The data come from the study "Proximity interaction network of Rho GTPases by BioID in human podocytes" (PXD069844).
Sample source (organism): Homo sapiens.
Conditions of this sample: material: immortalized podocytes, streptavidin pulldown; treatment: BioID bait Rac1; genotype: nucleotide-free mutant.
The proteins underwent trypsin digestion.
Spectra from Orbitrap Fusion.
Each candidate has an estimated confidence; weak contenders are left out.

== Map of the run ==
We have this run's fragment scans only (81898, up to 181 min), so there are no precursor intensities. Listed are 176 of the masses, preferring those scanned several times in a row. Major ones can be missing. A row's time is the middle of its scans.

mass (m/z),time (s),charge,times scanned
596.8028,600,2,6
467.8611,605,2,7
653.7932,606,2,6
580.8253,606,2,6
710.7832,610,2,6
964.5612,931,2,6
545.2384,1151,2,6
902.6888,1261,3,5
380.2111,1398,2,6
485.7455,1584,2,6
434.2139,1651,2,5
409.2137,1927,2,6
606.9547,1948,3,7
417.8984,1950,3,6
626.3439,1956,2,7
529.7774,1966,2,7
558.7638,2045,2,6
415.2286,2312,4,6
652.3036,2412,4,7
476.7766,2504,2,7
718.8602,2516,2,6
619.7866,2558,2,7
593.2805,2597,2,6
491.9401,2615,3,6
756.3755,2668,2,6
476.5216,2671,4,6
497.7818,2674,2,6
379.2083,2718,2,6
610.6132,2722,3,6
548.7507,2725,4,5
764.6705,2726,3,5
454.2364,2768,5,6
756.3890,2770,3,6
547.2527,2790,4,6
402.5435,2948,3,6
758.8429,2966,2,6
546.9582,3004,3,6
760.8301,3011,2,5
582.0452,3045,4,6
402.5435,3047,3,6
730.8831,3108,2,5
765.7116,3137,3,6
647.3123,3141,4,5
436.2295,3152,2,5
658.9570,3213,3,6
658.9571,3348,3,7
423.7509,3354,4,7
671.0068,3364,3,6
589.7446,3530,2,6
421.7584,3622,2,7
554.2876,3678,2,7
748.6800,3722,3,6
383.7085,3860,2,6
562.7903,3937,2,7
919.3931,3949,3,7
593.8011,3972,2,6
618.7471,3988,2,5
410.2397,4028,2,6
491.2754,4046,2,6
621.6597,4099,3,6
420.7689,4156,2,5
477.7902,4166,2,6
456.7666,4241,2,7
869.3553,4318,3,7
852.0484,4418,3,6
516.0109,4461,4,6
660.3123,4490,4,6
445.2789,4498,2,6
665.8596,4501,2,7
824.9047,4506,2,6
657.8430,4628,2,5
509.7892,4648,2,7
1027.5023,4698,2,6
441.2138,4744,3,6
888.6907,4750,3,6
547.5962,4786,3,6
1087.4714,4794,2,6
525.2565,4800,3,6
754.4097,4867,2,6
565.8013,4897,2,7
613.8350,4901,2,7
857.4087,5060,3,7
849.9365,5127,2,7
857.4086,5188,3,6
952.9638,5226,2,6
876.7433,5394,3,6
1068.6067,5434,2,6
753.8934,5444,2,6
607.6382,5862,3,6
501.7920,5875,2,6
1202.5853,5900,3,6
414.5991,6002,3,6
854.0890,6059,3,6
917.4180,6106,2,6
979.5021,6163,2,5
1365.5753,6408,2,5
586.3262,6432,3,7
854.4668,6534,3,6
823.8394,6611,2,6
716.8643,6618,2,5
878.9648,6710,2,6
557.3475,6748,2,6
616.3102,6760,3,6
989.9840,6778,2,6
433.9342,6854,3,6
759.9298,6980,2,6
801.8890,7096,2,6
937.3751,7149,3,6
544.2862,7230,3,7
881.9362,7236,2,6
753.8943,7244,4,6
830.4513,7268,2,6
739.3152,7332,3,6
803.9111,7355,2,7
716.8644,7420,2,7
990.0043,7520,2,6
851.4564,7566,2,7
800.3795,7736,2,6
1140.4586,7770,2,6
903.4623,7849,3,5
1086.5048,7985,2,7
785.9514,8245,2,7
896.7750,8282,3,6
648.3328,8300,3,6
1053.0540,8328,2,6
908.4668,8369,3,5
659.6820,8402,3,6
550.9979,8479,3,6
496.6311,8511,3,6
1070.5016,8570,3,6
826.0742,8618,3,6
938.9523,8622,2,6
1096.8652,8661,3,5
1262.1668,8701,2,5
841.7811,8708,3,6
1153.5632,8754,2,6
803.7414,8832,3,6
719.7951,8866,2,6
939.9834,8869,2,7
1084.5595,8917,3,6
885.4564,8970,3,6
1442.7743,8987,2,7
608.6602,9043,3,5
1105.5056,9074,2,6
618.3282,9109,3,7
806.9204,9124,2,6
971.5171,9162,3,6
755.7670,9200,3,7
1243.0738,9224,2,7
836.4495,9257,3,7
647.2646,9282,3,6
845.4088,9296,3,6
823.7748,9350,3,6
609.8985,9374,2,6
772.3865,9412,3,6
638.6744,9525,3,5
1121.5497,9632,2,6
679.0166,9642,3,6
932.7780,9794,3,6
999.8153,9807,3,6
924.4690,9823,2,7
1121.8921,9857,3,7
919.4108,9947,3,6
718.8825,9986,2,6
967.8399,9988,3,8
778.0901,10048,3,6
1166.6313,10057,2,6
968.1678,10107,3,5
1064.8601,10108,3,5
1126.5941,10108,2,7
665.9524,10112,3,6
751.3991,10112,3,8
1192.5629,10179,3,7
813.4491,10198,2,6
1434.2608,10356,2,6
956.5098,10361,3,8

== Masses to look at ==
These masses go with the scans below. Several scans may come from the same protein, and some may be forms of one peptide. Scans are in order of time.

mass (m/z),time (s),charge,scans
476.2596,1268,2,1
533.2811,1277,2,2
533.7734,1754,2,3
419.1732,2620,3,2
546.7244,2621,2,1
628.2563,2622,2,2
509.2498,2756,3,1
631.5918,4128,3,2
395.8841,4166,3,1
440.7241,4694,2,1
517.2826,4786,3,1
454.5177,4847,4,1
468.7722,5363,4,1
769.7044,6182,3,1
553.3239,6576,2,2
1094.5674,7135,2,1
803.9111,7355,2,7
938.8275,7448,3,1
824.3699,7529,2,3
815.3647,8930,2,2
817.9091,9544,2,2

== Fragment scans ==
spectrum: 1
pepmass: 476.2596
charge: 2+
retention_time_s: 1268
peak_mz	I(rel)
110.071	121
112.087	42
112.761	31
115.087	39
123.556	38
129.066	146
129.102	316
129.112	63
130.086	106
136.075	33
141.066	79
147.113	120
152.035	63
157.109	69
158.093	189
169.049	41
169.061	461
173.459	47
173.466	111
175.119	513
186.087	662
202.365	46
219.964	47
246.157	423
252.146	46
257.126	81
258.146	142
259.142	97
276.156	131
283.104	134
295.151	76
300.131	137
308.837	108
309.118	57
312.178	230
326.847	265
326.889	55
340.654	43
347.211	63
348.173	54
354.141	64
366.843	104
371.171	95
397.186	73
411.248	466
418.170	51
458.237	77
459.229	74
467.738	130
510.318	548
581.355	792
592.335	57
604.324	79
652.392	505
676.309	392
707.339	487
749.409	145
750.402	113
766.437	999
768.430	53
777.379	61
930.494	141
Best match: GQNAAVVHR, secure
Protein: Torsin-1A-interacting protein 1 (TOR1AIP1, Q5JTV8)
Annotated peaks:
ion	m/z
Imm-H	110.071
Imm-R-NH3	112.087
y1-H2O	157.109
a2	158.093
b2-NH3	169.061
y1	175.119
b2	186.087
int. NAA	257.126
b3-NH3	283.104
y2-NH3	295.151
b3	300.131
y2	312.178
b4-NH3	354.141
b4	371.171
y3	411.248
y4	510.318
y5	581.355
y6	652.392
y7-NH3	749.409
y7	766.437

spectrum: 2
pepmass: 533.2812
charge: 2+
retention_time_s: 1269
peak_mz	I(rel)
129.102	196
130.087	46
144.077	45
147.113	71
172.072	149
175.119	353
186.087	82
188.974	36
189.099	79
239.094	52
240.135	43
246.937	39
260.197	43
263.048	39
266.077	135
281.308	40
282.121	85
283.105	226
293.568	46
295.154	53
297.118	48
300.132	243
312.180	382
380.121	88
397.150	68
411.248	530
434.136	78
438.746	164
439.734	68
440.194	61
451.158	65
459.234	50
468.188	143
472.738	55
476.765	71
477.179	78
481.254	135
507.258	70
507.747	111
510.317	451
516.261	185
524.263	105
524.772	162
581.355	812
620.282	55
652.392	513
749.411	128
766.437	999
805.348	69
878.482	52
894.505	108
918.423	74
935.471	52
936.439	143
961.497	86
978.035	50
Relative to scan 1, this peptide measures about 114.04 Da heavier. The peaks in common include scan 1's y1, y2, y3, y4, y5, y6 and y7. Shifted by that mass: scan 1's b2 to 300.132 (b3 here).
Best match: NGQNAAVVHR, secure
Protein: Torsin-1A-interacting protein 1 (TOR1AIP1, Q5JTV8)
Annotated peaks:
ion	m/z
a2	144.077
b2	172.072
y1	175.119
int. GQ	186.087
b3-H2O	282.121
b3-NH3	283.105
y2-NH3	295.154
b3	300.132
y2	312.180
b4-NH3	397.150
y3	411.248
b5-NH3	468.188
y4	510.317
parent-NH3^2	524.772
y5	581.355
y6	652.392
y7-NH3	749.411
y7	766.437

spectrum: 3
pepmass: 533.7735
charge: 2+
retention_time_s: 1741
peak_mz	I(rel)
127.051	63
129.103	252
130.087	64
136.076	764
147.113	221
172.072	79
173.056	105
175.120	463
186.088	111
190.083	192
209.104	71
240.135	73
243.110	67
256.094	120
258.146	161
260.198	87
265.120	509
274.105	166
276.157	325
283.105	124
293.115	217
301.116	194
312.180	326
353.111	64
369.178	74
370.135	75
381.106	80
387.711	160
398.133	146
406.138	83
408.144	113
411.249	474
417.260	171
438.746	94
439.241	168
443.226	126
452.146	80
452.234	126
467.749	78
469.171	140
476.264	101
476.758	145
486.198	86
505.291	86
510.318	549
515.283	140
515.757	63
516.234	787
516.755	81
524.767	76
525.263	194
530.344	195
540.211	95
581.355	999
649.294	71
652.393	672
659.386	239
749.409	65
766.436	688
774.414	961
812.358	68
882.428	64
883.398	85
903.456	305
Relative to scan 2, this peptide measures about 0.98 Da heavier. Recurring here: scan 2's y1, y2, y3, y4, y5, y6 and y7. Shifted by that mass: that scan's b2 to 173.056, b3 to 301.116.
Best match: N(+0.98)GQNAAVVHR, secure
Protein: Torsin-1A-interacting protein 1 (TOR1AIP1, Q5JTV8)
Annotated peaks:
ion	m/z
b2	173.056
y1	175.120
int. GQ	186.088
int. QN	243.110
b3-H2O	283.105
b3	301.116
y2	312.180
b4-NH3	398.133
y3	411.249
y8-NH3^2	439.241
y9-NH3^2	467.749
b5-NH3	469.171
y9^2	476.264
b5	486.198
y4	510.318
parent-H2O^2	524.767
parent-NH3^2	525.263
b6-NH3	540.211
y5	581.355
y6	652.393
y7-NH3	749.409
y7	766.436

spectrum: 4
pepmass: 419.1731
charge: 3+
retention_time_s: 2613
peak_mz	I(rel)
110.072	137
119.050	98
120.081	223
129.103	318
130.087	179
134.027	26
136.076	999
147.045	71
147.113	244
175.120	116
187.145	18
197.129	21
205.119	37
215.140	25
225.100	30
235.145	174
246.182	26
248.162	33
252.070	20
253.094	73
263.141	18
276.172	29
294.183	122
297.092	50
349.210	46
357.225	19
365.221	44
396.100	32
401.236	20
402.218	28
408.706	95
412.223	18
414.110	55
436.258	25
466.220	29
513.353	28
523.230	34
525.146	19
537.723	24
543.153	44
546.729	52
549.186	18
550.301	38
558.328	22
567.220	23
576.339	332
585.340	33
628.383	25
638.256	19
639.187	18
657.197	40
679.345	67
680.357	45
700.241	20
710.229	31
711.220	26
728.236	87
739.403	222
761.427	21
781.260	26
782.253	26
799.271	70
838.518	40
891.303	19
Best match: YC(+58.01)DHENAAFK, secure
Protein: Torsin-1A-interacting protein 1 (TOR1AIP1, Q5JTV8) (or a close relative)
Annotated peaks:
ion	m/z
Imm-H	110.072
Imm-F	120.081
y1-H2O	129.103
y1-NH3	130.087
Imm-Y	136.076
y1	147.113
int. DH-CO	225.100
int. DH	253.094
y2-H2O	276.172
y2	294.183
a2	297.092
y3	365.221
y7^2	408.706
int. C(+58.01)DH	414.110
y4	436.258
y8^2	466.220
y9-H2O^2	537.723
int. C(+58.01)DHE	543.153
y9^2	546.729
y5	550.301
y6	679.345
b7	891.303

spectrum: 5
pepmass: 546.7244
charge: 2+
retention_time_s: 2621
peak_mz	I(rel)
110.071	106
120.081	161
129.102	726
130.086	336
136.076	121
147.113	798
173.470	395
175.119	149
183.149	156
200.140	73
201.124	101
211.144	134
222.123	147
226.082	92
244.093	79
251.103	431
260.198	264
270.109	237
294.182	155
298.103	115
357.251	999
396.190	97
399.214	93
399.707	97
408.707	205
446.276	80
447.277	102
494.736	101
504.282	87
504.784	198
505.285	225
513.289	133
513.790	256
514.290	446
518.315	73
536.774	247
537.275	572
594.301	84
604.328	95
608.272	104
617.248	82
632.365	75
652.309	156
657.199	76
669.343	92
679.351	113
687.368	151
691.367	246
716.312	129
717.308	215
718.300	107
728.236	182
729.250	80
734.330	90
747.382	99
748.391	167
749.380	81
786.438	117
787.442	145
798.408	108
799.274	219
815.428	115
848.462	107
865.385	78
Relative to scan 4, the neutral mass is about 163.06 Da lighter. Shared peaks include that scan's y1, y2, y6 and y7^2. Moved by the same mass: scan 4's b7 to 728.236 (b6 here).
Best match: C(+58.01)DHENAAFK, secure
Protein: Torsin-1A-interacting protein 1 (TOR1AIP1, Q5JTV8) (or a close relative)
Annotated peaks:
ion	m/z
Imm-H	110.071
Imm-F	120.081
y1-H2O	129.102
y1-NH3	130.086
y1	147.113
y2	294.182
y7^2	408.707
b5	657.199
y6	679.351
b6	728.236
b7	799.274

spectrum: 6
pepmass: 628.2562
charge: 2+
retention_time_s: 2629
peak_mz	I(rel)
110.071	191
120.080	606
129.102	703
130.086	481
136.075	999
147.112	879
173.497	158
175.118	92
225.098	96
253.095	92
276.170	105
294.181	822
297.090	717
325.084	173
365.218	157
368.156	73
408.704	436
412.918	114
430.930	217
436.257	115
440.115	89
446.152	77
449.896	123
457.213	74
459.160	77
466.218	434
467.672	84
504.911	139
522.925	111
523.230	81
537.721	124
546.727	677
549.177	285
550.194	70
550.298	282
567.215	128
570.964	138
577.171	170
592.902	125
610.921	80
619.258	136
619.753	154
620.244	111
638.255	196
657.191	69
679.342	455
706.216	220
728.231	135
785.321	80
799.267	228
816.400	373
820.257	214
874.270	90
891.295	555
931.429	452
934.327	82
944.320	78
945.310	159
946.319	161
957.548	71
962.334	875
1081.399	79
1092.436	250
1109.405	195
Same neutral mass as scan 4, at another charge and at about the same time. The peaks in common include scan 4's y2, y3, y4, y5, y6, y7^2, y8^2 and y9^2.
Best match: YC(+58.01)DHENAAFK, secure
Protein: Torsin-1A-interacting protein 1 (TOR1AIP1, Q5JTV8) (or a close relative)
Annotated peaks:
ion	m/z
Imm-H	110.071
Imm-F	120.080
y1-H2O	129.102
y1-NH3	130.086
Imm-Y	136.075
y1	147.112
int. DH-CO	225.098
int. DH	253.095
y2-H2O	276.170
y2	294.181
a2	297.090
b2	325.084
y3	365.218
y7^2	408.704
y4	436.257
b3	440.115
b7^2	446.152
y8-H2O^2	457.213
y8^2	466.218
y9-H2O^2	537.721
y9^2	546.727
a4	549.177
y5	550.298
b4	577.171
parent-H2O^2	619.258
y6	679.342
b5	706.216
y7	816.400
b6	820.257
b7-NH3	874.270
b7	891.295
y8	931.429
b8-H2O	944.320
b8-NH3	945.310
b8-NH3+i	946.319
b8	962.334
y9	1092.436
b9	1109.405

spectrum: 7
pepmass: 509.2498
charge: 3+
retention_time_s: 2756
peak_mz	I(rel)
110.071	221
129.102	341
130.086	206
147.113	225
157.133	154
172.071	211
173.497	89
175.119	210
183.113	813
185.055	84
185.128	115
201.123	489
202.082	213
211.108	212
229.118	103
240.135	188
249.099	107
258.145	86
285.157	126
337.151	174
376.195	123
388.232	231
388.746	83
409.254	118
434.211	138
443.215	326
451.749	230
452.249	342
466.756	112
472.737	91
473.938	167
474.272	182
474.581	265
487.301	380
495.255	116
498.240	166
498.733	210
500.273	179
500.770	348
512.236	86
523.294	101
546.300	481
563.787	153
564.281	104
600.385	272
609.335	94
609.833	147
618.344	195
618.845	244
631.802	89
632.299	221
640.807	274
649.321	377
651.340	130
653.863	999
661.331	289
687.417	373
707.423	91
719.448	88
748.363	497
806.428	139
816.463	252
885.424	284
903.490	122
Best match: EVGNLQHSN(+0.98)GLNSR, secure
Protein: Isoform 3 of Nectin-3 (NECTIN3, Q9NQS3-3)
Annotated peaks:
ion	m/z
Imm-H	110.071
y1	175.119
a2	201.123
b2-H2O	211.108
b2	229.118
a3	258.145
int. GNL	285.157
y3	376.195
y8-H2O^2	434.211
y8^2	443.215
b5-H2O	495.255
y9-H2O^2	498.240
y9-NH3^2	498.733
y5	546.300
y10^2	563.787
y12-NH3^2	640.807
y12^2	649.321
y6	661.331
y7	748.363
y8	885.424

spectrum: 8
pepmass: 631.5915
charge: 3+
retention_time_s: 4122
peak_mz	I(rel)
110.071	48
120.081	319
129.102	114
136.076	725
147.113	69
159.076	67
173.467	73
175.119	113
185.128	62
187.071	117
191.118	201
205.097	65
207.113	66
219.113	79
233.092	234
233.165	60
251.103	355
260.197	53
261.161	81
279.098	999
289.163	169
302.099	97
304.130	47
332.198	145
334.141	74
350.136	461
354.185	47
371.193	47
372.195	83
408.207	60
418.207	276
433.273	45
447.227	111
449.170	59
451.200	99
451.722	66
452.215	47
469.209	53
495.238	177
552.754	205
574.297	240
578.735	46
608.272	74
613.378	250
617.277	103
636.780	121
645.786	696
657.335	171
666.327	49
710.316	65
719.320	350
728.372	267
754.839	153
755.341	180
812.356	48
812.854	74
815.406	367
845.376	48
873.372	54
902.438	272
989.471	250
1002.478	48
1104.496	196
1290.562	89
Best match: no peptide assigned

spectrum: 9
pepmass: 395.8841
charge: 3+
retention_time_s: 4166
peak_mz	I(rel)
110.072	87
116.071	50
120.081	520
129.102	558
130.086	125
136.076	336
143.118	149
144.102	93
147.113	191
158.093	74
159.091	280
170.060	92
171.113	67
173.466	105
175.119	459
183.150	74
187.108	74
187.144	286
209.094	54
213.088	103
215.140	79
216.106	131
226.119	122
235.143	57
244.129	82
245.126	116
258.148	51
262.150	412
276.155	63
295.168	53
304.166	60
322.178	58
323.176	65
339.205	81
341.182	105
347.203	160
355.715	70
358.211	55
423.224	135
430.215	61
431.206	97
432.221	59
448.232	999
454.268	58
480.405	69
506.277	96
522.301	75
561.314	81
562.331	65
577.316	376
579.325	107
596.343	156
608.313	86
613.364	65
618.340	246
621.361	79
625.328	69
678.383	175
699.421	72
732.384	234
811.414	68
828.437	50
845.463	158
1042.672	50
Best match: PDKLNGLWSR, secure
Protein: Torsin-1A-interacting protein 1 (TOR1AIP1, Q5JTV8)
Annotated peaks:
ion	m/z
int. GL-CO	143.118
y1-NH3	158.093
Imm-W	159.091
int. GL	171.113
y1	175.119
b2	213.088
y3-NH3^2	216.106
int. DK	244.129
y2-NH3	245.126
y2	262.150
b6-H2O^2	304.166
b3-H2O	323.176
b3	341.182
y3-H2O	430.215
y3-NH3	431.206
y3	448.232
b4	454.268
y4	561.314
b6-NH3	608.313
y5	618.340
b6	625.328
y6	732.384
y7-NH3	828.437
y7	845.463

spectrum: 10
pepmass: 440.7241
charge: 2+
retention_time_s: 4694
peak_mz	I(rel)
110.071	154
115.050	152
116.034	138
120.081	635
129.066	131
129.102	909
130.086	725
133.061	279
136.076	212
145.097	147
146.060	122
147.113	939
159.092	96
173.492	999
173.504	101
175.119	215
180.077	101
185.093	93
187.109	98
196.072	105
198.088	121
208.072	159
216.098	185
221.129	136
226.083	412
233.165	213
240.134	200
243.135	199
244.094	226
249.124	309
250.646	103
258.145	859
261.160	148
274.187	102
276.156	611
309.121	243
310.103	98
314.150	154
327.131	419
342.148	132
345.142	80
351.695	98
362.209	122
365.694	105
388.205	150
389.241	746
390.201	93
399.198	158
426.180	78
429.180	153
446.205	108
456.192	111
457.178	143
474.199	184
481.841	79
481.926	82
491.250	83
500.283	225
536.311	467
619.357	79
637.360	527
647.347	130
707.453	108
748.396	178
Best match: (+27.99)-SQTFLEK, probable
Protein: Torsin-1A-interacting protein 1 (TOR1AIP1, Q5JTV8)
Annotated peaks:
ion	m/z
b1	116.034
Imm-F	120.081
y1-H2O	129.102
y1-NH3	130.086
y1	147.113
a2	216.098
int. TF-CO	221.129
b2-H2O	226.083
int. FL-CO	233.165
int. LE	243.135
b2	244.094
int. TF	249.124
y2-H2O	258.145
int. FL	261.160
y2	276.156
b3-H2O	327.131
b3	345.142
int. TFL	362.209
y3	389.241
b4-H2O	474.199
int. TFLE	491.250
y4	536.311
y5	637.360
y6-NH3	748.396

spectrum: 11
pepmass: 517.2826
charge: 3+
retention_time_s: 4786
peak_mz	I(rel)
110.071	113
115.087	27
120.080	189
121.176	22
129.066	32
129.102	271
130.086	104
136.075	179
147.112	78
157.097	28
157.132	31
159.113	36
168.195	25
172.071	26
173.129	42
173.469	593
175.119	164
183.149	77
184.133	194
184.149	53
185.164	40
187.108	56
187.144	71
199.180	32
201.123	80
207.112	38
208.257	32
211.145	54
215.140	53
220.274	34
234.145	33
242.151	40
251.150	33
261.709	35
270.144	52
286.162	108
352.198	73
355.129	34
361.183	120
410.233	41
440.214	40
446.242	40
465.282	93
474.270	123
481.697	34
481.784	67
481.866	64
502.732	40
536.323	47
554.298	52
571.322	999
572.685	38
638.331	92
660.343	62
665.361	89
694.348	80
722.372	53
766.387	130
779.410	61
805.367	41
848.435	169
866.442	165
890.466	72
Best match: TIHLAENSLPLGER, secure
Protein: Thrombospondin type-1 domain-containing protein 1 (THSD1, Q9NS62)
Annotated peaks:
ion	m/z
Imm-H	110.071
int. SL-CO	173.129
y1	175.119
int. LP-CO	183.149
a2	187.144
int. SL	201.123
int. LP	211.145
b2	215.140
int. IH	251.150
y5^2	286.162
b3	352.198
y3	361.183
b4	465.282
y4	474.270
b5	536.323
y5-NH3	554.298
y5	571.322
b6	665.361
b7	779.410
b8-H2O	848.435
b8	866.442

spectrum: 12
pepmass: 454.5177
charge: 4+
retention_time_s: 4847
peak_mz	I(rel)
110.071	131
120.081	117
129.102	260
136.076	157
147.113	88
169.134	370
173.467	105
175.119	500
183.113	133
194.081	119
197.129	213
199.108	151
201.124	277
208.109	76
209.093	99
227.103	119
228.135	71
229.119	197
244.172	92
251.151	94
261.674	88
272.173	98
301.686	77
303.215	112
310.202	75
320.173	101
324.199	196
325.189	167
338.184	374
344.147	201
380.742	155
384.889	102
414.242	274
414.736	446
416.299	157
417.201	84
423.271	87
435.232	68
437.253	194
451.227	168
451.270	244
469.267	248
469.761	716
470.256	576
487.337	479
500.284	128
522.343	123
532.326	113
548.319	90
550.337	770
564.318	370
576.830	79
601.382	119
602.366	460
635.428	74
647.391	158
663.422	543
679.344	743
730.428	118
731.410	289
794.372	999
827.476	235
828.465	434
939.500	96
Best match: ISHLVLPVQPEN(+0.98)ALKR, secure
Protein: Torsin-1A-interacting protein 1 (TOR1AIP1, Q5JTV8)
Annotated peaks:
ion	m/z
Imm-H	110.071
int. PV-CO	169.134
y1	175.119
b2-H2O	183.113
int. PV	197.129
int. PE-CO	199.108
b2	201.124
int. PE-H2O	209.093
int. PE	227.103
int. VQ	228.135
y4^2	244.172
int. HL	251.151
y5^2	301.686
y2	303.215
b3-H2O	320.173
int. PVQ	325.189
b3	338.184
b7^2	380.742
y10^3	384.889
y7^2	414.736
y3	416.299
a4	423.271
int. SHLV	437.253
b4	451.270
y8-H2O^2	469.761
y8-NH3^2	470.256
y4	487.337
a5	522.343
b5-H2O	532.326
b5	550.337
y10^2	576.830
y5	602.366
a6	635.428
b6	663.422
y13-H2O^2	730.428
y6	731.410
y7	828.465
y8-NH3	939.500

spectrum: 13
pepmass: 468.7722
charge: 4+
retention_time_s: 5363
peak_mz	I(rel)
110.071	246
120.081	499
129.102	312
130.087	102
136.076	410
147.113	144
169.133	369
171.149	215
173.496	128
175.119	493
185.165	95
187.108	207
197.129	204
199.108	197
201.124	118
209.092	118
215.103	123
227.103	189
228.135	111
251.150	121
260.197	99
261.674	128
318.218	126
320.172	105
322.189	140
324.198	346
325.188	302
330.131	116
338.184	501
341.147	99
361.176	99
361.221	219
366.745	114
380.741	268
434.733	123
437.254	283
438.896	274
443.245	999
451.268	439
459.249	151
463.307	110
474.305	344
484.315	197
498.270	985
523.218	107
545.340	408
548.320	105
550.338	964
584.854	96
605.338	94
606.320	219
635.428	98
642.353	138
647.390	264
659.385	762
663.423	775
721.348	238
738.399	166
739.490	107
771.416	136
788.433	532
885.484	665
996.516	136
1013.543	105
Against scan 12, this peptide measures about 57.02 Da heavier. Shared peaks include scan 12's b2, b3, b4, b5, b6, b7^2 and y1. Moved by the same mass, divided by the ion's charge: scan 12's y5 to 659.385, y6 to 788.433, y7 to 885.484, y7^2 to 443.245, y10^2 to 605.338.
Best match: ISHLVLPVQPENALK(+58.01)R, favoured
Protein: Torsin-1A-interacting protein 1 (TOR1AIP1, Q5JTV8), if the peptide is right
Annotated peaks:
ion	m/z
Imm-H	110.071
int. PV-CO	169.133
y1	175.119
int. PV	197.129
int. PE-CO	199.108
b2	201.124
int. PE-H2O	209.092
int. PE	227.103
int. VQ	228.135
int. HL	251.150
b3-H2O	320.172
int. PVQ	325.188
b3	338.184
int. PEN	341.147
y2	361.221
b7^2	380.741
y7-NH3^2	434.733
int. SHLV	437.254
y7^2	443.245
b4	451.268
int. HLVL	463.307
y3	474.305
y8-H2O^2	498.270
y4	545.340
b5	550.338
y10^2	605.338
a6	635.428
y5	659.385
b6	663.423
y6	788.433
y7	885.484
y8-NH3	996.516
y8	1013.543

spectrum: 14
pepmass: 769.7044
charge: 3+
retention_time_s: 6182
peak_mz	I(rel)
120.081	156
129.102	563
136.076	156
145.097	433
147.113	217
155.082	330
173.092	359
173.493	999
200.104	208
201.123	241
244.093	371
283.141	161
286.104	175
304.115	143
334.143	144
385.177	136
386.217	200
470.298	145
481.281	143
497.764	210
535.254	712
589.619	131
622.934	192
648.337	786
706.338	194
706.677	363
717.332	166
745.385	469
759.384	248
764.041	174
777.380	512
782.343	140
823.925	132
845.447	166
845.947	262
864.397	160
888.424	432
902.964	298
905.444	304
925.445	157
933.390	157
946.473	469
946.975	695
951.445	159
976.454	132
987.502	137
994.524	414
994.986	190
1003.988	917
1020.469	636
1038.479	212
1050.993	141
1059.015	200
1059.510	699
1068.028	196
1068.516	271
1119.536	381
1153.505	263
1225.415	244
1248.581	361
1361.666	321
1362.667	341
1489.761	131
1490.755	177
Best match: ATQDSDTVKLEVDQELSN(-17.03)GFK, favoured
Protein: Torsin-1A-interacting protein 1 (TOR1AIP1, Q5JTV8), if the peptide is right
Annotated peaks:
ion	m/z
Imm-F	120.081
y1-H2O	129.102
a2	145.097
y1	147.113
b2-H2O	155.082
b2	173.092
int. TV	201.123
int. QD	244.093
b3-H2O	283.141
int. SDT-H2O	286.104
int. SDT	304.115
int. VKLE	470.298
y5	535.254
y6	648.337
y13^2	745.385
parent-NH3^3	764.041
y7	777.380
y15^2	845.447
y15^2+i	845.947
y8-NH3	888.424
y16^2	902.964
y8	905.444
y17^2	946.473
y17^2+i	946.975
y18-H2O^2	994.986
y18^2	1003.988
y9	1020.469
y19-H2O^2	1059.015
y19-NH3^2	1059.510
y19^2	1068.028
y10	1119.536
y11	1248.581
y12	1361.666
y12+i	1362.667
y13	1489.761
y13+i	1490.755

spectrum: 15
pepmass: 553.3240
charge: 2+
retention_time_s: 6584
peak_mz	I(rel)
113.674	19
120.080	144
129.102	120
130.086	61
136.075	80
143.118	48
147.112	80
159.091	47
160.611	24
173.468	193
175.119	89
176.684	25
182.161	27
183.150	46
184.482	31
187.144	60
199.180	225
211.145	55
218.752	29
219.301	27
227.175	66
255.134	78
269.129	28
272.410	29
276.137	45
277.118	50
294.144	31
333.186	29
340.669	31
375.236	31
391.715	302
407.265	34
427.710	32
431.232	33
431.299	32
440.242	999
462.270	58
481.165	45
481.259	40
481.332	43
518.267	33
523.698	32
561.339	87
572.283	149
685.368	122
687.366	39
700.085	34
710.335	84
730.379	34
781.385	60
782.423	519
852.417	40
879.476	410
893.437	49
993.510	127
Best match: IIPPLFSYR, secure
Protein: Thrombospondin type-1 domain-containing protein 1 (THSD1, Q9NS62)
Annotated peaks:
ion	m/z
Imm-F	120.080
Imm-Y	136.075
y1	175.119
int. IP-CO	183.150
a2	199.180
int. IP	211.145
b2	227.175
y6^2	391.715
y7-H2O^2	431.232
y7^2	440.242
y4	572.283
y5	685.368
y6	782.423
y7	879.476

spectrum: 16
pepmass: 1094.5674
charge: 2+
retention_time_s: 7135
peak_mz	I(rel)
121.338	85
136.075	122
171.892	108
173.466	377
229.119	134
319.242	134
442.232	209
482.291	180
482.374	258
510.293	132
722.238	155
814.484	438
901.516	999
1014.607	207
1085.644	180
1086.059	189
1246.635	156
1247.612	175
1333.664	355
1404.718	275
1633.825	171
Best match: LDLNVTQASC(+58.01)AISPSQTLIR, probable
Protein: Thrombospondin type-1 domain-containing protein 1 (THSD1, Q9NS62)
Annotated peaks:
ion	m/z
b2	229.119
int. DLNV	442.232
y7	814.484
y8	901.516
y9	1014.607
y10	1085.644
parent-NH3^2	1086.059
y11	1246.635
y12	1333.664
y13	1404.718
y15	1633.825

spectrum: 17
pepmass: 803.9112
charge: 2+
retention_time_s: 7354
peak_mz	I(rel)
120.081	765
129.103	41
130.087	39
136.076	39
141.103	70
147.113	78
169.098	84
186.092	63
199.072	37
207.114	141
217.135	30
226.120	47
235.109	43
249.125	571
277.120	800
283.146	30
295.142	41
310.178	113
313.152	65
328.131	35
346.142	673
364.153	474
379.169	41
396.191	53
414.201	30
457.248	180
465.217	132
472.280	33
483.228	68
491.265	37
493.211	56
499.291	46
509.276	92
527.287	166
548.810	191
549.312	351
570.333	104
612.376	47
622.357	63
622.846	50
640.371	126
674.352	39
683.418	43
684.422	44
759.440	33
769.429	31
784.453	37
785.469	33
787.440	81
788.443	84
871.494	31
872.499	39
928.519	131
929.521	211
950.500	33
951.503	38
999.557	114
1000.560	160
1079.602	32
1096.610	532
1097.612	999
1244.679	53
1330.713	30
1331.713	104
Best match: FESFPAGSTLIFYK, secure
Protein: Torsin-1A-interacting protein 1 (TOR1AIP1, Q5JTV8) (or a close relative)
Annotated peaks:
ion	m/z
Imm-F	120.081
y1-H2O	129.103
y1-NH3	130.087
Imm-Y	136.076
int. PA-CO	141.103
y1	147.113
int. PA	169.098
int. SF-CO	207.114
int. PAG	226.120
int. SF	235.109
a2	249.125
b2	277.120
y2	310.178
int. PAGS	313.152
b3-H2O	346.142
b3	364.153
int. PAGST	414.201
y3	457.248
b4-H2O	493.211
int. PAGSTL	527.287
y10^2	548.810
y4	570.333
y5	683.418
y7	871.494
y8	928.519
y9	999.557
y10	1096.610
y12	1330.713

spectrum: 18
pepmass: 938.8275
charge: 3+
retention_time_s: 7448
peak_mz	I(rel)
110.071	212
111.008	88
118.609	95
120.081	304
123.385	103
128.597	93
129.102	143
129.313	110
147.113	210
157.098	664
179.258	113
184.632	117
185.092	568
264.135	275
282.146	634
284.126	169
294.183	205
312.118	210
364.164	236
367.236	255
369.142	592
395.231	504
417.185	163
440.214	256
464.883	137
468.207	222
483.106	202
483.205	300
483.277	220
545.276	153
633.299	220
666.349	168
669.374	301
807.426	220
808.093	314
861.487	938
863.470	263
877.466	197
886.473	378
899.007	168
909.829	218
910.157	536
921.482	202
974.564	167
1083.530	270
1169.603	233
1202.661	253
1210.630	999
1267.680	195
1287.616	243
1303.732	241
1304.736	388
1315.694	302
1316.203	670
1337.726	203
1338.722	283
Best match: SPPLPQK(+226.08)DLFQPEHLPLQTQFK, uncertain
Protein: Isoform 3 of Nectin-3 (NECTIN3, Q9NQS3-3), if the peptide is right
Annotated peaks:
ion	m/z
Imm-H	110.071
Imm-F	120.081
y1-H2O	129.102
y1	147.113
a2	157.098
b2	185.092
b3-H2O	264.135
b3	282.146
y2	294.183
int. PEH	364.164
a4	367.236
b4	395.231
b8^2	545.276
b10-H2O^2	666.349
y7	861.487
y14^2	863.470
y20^3	877.466
y8	974.564
y18^2	1210.630
y20^2	1315.694
y20^2+i	1316.203
y11	1337.726
y11+i	1338.722

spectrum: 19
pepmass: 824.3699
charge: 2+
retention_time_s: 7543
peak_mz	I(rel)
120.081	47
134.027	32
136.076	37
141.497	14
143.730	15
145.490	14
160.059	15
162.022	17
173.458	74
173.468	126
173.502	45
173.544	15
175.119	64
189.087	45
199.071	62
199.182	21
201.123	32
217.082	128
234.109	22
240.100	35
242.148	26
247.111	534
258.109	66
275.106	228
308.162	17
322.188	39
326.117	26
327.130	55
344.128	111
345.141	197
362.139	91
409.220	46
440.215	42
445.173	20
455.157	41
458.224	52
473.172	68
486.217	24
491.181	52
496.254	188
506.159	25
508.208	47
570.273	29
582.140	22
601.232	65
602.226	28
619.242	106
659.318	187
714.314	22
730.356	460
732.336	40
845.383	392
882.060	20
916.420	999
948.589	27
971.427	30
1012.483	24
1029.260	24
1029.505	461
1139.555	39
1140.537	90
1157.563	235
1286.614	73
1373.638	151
Best match: C(+58.01)LSEQIADAYSSFR, secure
Protein: Torsin-1A-interacting protein 1 (TOR1AIP1, Q5JTV8)
Annotated peaks:
ion	m/z
Imm-F	120.081
a1	134.027
Imm-Y	136.076
y1	175.119
int. SE-CO	189.087
int. SE-H2O	199.071
int. LS	201.123
int. SE	217.082
int. EQ-H2O	240.100
a2	247.111
int. EQ	258.109
b2	275.106
y2	322.188
int. SEQ-H2O	327.130
b3-H2O	344.128
int. SEQ	345.141
b3	362.139
y3	409.220
int. LSEQ	458.224
b4-H2O	473.172
b4	491.181
y4	496.254
b5-H2O	601.232
b5	619.242
y5	659.318
b6-H2O	714.314
y6	730.356
y7	845.383
y8	916.420
b9-H2O	971.427
y9-NH3	1012.483
y9	1029.505
y10-H2O	1139.555
y10-NH3	1140.537
y10	1157.563
y11	1286.614
y12	1373.638

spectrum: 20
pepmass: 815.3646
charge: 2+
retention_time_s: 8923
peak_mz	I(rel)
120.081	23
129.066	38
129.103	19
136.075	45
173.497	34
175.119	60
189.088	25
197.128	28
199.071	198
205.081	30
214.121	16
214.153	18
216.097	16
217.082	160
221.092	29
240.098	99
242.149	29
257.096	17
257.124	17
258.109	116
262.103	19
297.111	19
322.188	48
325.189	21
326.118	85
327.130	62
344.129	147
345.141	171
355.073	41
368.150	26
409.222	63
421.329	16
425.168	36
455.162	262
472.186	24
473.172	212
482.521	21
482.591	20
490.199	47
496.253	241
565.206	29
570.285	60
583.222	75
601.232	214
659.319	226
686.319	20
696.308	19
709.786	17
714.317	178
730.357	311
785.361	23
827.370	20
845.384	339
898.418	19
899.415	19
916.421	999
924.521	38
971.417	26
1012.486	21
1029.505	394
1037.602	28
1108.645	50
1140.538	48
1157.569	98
Compared with scan 19, this peptide measures about 18.01 Da lighter. The peaks in common include scan 19's y3, y4, y5, y6, y7, y8, y9 and y10. Moved by the same mass: scan 19's b3 to 344.129, b4 to 473.172, b5 to 601.232.
Best match: C(+58.01)LS(-18.01)EQIADAYSSFR, favoured
Protein: Torsin-1A-interacting protein 1 (TOR1AIP1, Q5JTV8), if the peptide is right
Annotated peaks:
ion	m/z
Imm-F	120.081
Imm-Y	136.075
y1	175.119
int. S(-18.01)E	199.071
int. EQ-H2O	240.098
int. QI	242.149
b2-H2O	257.096
int. EQ	258.109
y2	322.188
b3-H2O	326.118
int. S(-18.01)EQ	327.130
b3	344.129
y3	409.222
b4-H2O	455.162
b4	473.172
y4	496.253
y10-H2O^2	570.285
b5-H2O	583.222
b5	601.232
y5	659.319
a6	686.319
b6-H2O	696.308
b6	714.317
y6	730.357
b7	785.361
y7-H2O	827.370
y7	845.384
y8-H2O	898.418
y8-H2O+i	899.415
y8	916.421
b9	971.417
y9-NH3	1012.486
y9	1029.505
y10-NH3	1140.538
y10	1157.569

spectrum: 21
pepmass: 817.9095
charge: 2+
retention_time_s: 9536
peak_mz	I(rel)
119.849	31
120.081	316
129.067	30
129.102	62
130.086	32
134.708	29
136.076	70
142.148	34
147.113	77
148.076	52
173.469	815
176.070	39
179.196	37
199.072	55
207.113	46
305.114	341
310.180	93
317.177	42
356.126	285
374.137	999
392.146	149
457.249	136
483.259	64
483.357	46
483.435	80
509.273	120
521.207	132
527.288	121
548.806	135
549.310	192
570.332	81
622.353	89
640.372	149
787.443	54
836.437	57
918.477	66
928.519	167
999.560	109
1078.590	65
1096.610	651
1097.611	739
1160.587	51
Compared with scan 17, the neutral mass is about 28.00 Da heavier. Recurring here: that scan's y1, y2, y3, y4, y8, y9, y10 and y10^2. Shifted by that mass: that scan's b2 to 305.114, b3 to 392.146.
Best match: (+27.99)-FESFPAGSTLIFYK, probable
Protein: Torsin-1A-interacting protein 1 (TOR1AIP1, Q5JTV8) (or a close relative)
Annotated peaks:
ion	m/z
Imm-F	120.081
int. AG	129.067
y1-H2O	129.102
y1-NH3	130.086
Imm-Y	136.076
y1	147.113
a1	148.076
b1	176.070
b2	305.114
y2	310.180
b3-H2O	374.137
b3	392.146
y3	457.249
b4-H2O	521.207
int. PAGSTL	527.288
y10^2	548.806
y4	570.332
y11^2	622.353
y8	928.519
y9	999.560
y10-H2O	1078.590
y10	1096.610
y10+i	1097.611
b11-H2O	1160.587

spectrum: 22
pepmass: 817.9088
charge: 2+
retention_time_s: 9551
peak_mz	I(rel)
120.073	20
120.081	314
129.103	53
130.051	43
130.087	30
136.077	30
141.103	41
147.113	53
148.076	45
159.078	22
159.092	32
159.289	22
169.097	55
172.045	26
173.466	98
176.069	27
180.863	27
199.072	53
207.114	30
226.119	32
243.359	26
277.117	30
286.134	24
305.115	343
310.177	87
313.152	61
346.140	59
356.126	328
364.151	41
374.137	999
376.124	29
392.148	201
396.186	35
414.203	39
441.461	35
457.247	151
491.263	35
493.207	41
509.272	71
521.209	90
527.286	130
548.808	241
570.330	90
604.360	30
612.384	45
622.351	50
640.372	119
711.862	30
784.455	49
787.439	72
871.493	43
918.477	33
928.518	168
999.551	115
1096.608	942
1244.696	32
The same precursor as scan 21 and at about the same time. Recurring here: that scan's y2, y3, y4, y8, y9, y10, y10^2 and y11^2.
Best match: (+27.99)-FESFPAGSTLIFYK, probable
Protein: Torsin-1A-interacting protein 1 (TOR1AIP1, Q5JTV8) (or a close relative)
Annotated peaks:
ion	m/z
Imm-F	120.081
y1-H2O	129.103
y1-NH3	130.087
Imm-Y	136.077
int. PA-CO	141.103
y1	147.113
a1	148.076
int. PA	169.097
b1	176.069
int. PAG	226.119
a2	277.117
b2	305.115
y2	310.177
int. PAGS	313.152
a3	364.151
b3-H2O	374.137
b3	392.148
int. PAGST	414.203
y3	457.247
b4-H2O	521.209
int. PAGSTL	527.286
y10^2	548.808
y4	570.330
y11^2	622.351
y6	784.455
y7	871.493
y8	928.518
y9	999.551
y10	1096.608

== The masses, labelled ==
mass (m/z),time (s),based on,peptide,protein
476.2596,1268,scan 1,GQNAAVVHR,TOR1AIP1
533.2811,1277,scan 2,NGQNAAVVHR,TOR1AIP1
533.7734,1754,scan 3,N(+0.98)GQNAAVVHR,TOR1AIP1
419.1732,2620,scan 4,YC(+58.01)DHENAAFK,TOR1AIP1 (or a close relative)
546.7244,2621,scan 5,C(+58.01)DHENAAFK,TOR1AIP1 (or a close relative)
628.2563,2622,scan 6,YC(+58.01)DHENAAFK,TOR1AIP1 (or a close relative)
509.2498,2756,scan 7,EVGNLQHSN(+0.98)GLNSR,NECTIN3
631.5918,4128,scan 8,unlabelled,-
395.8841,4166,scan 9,PDKLNGLWSR,TOR1AIP1
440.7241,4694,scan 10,(+27.99)-SQTFLEK,TOR1AIP1
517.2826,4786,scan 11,TIHLAENSLPLGER,THSD1
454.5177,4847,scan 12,ISHLVLPVQPEN(+0.98)ALKR,TOR1AIP1
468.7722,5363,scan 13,ISHLVLPVQPENALK(+58.01)R (uncertain),"TOR1AIP1, if the peptide is right"
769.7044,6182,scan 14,ATQDSDTVKLEVDQELSN(-17.03)GFK (uncertain),"TOR1AIP1, if the peptide is right"
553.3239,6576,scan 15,IIPPLFSYR,THSD1
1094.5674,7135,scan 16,LDLNVTQASC(+58.01)AISPSQTLIR,THSD1
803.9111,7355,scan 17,FESFPAGSTLIFYK,TOR1AIP1 (or a close relative)
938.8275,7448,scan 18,SPPLPQK(+226.08)DLFQPEHLPLQTQFK (only a guess),"NECTIN3, if the peptide is right"
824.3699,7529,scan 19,C(+58.01)LSEQIADAYSSFR,TOR1AIP1
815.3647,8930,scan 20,C(+58.01)LS(-18.01)EQIADAYSSFR (uncertain),"TOR1AIP1, if the peptide is right"
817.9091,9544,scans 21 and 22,(+27.99)-FESFPAGSTLIFYK,TOR1AIP1 (or a close relative)

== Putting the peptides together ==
- Scans 1, 2, 3, 4, 5, 6, 9, 10, 12, 17, 19, 21 and 22: 9 peptides of Torsin-1A-interacting protein 1 (TOR1AIP1, Q5JTV8). These scans cover residues 390-396, 424-437, 471-504 and 554-579 of its 583 residues. 3 of the peptides could also come from a close relative. Scans 13, 14 and 20 may belong here too.
- Scans 11, 15 and 16: 3 peptides of Thrombospondin type-1 domain-containing protein 1 (THSD1, Q9NS62). These scans cover residues 286-299, 523-531 and 607-626 of its 852 residues.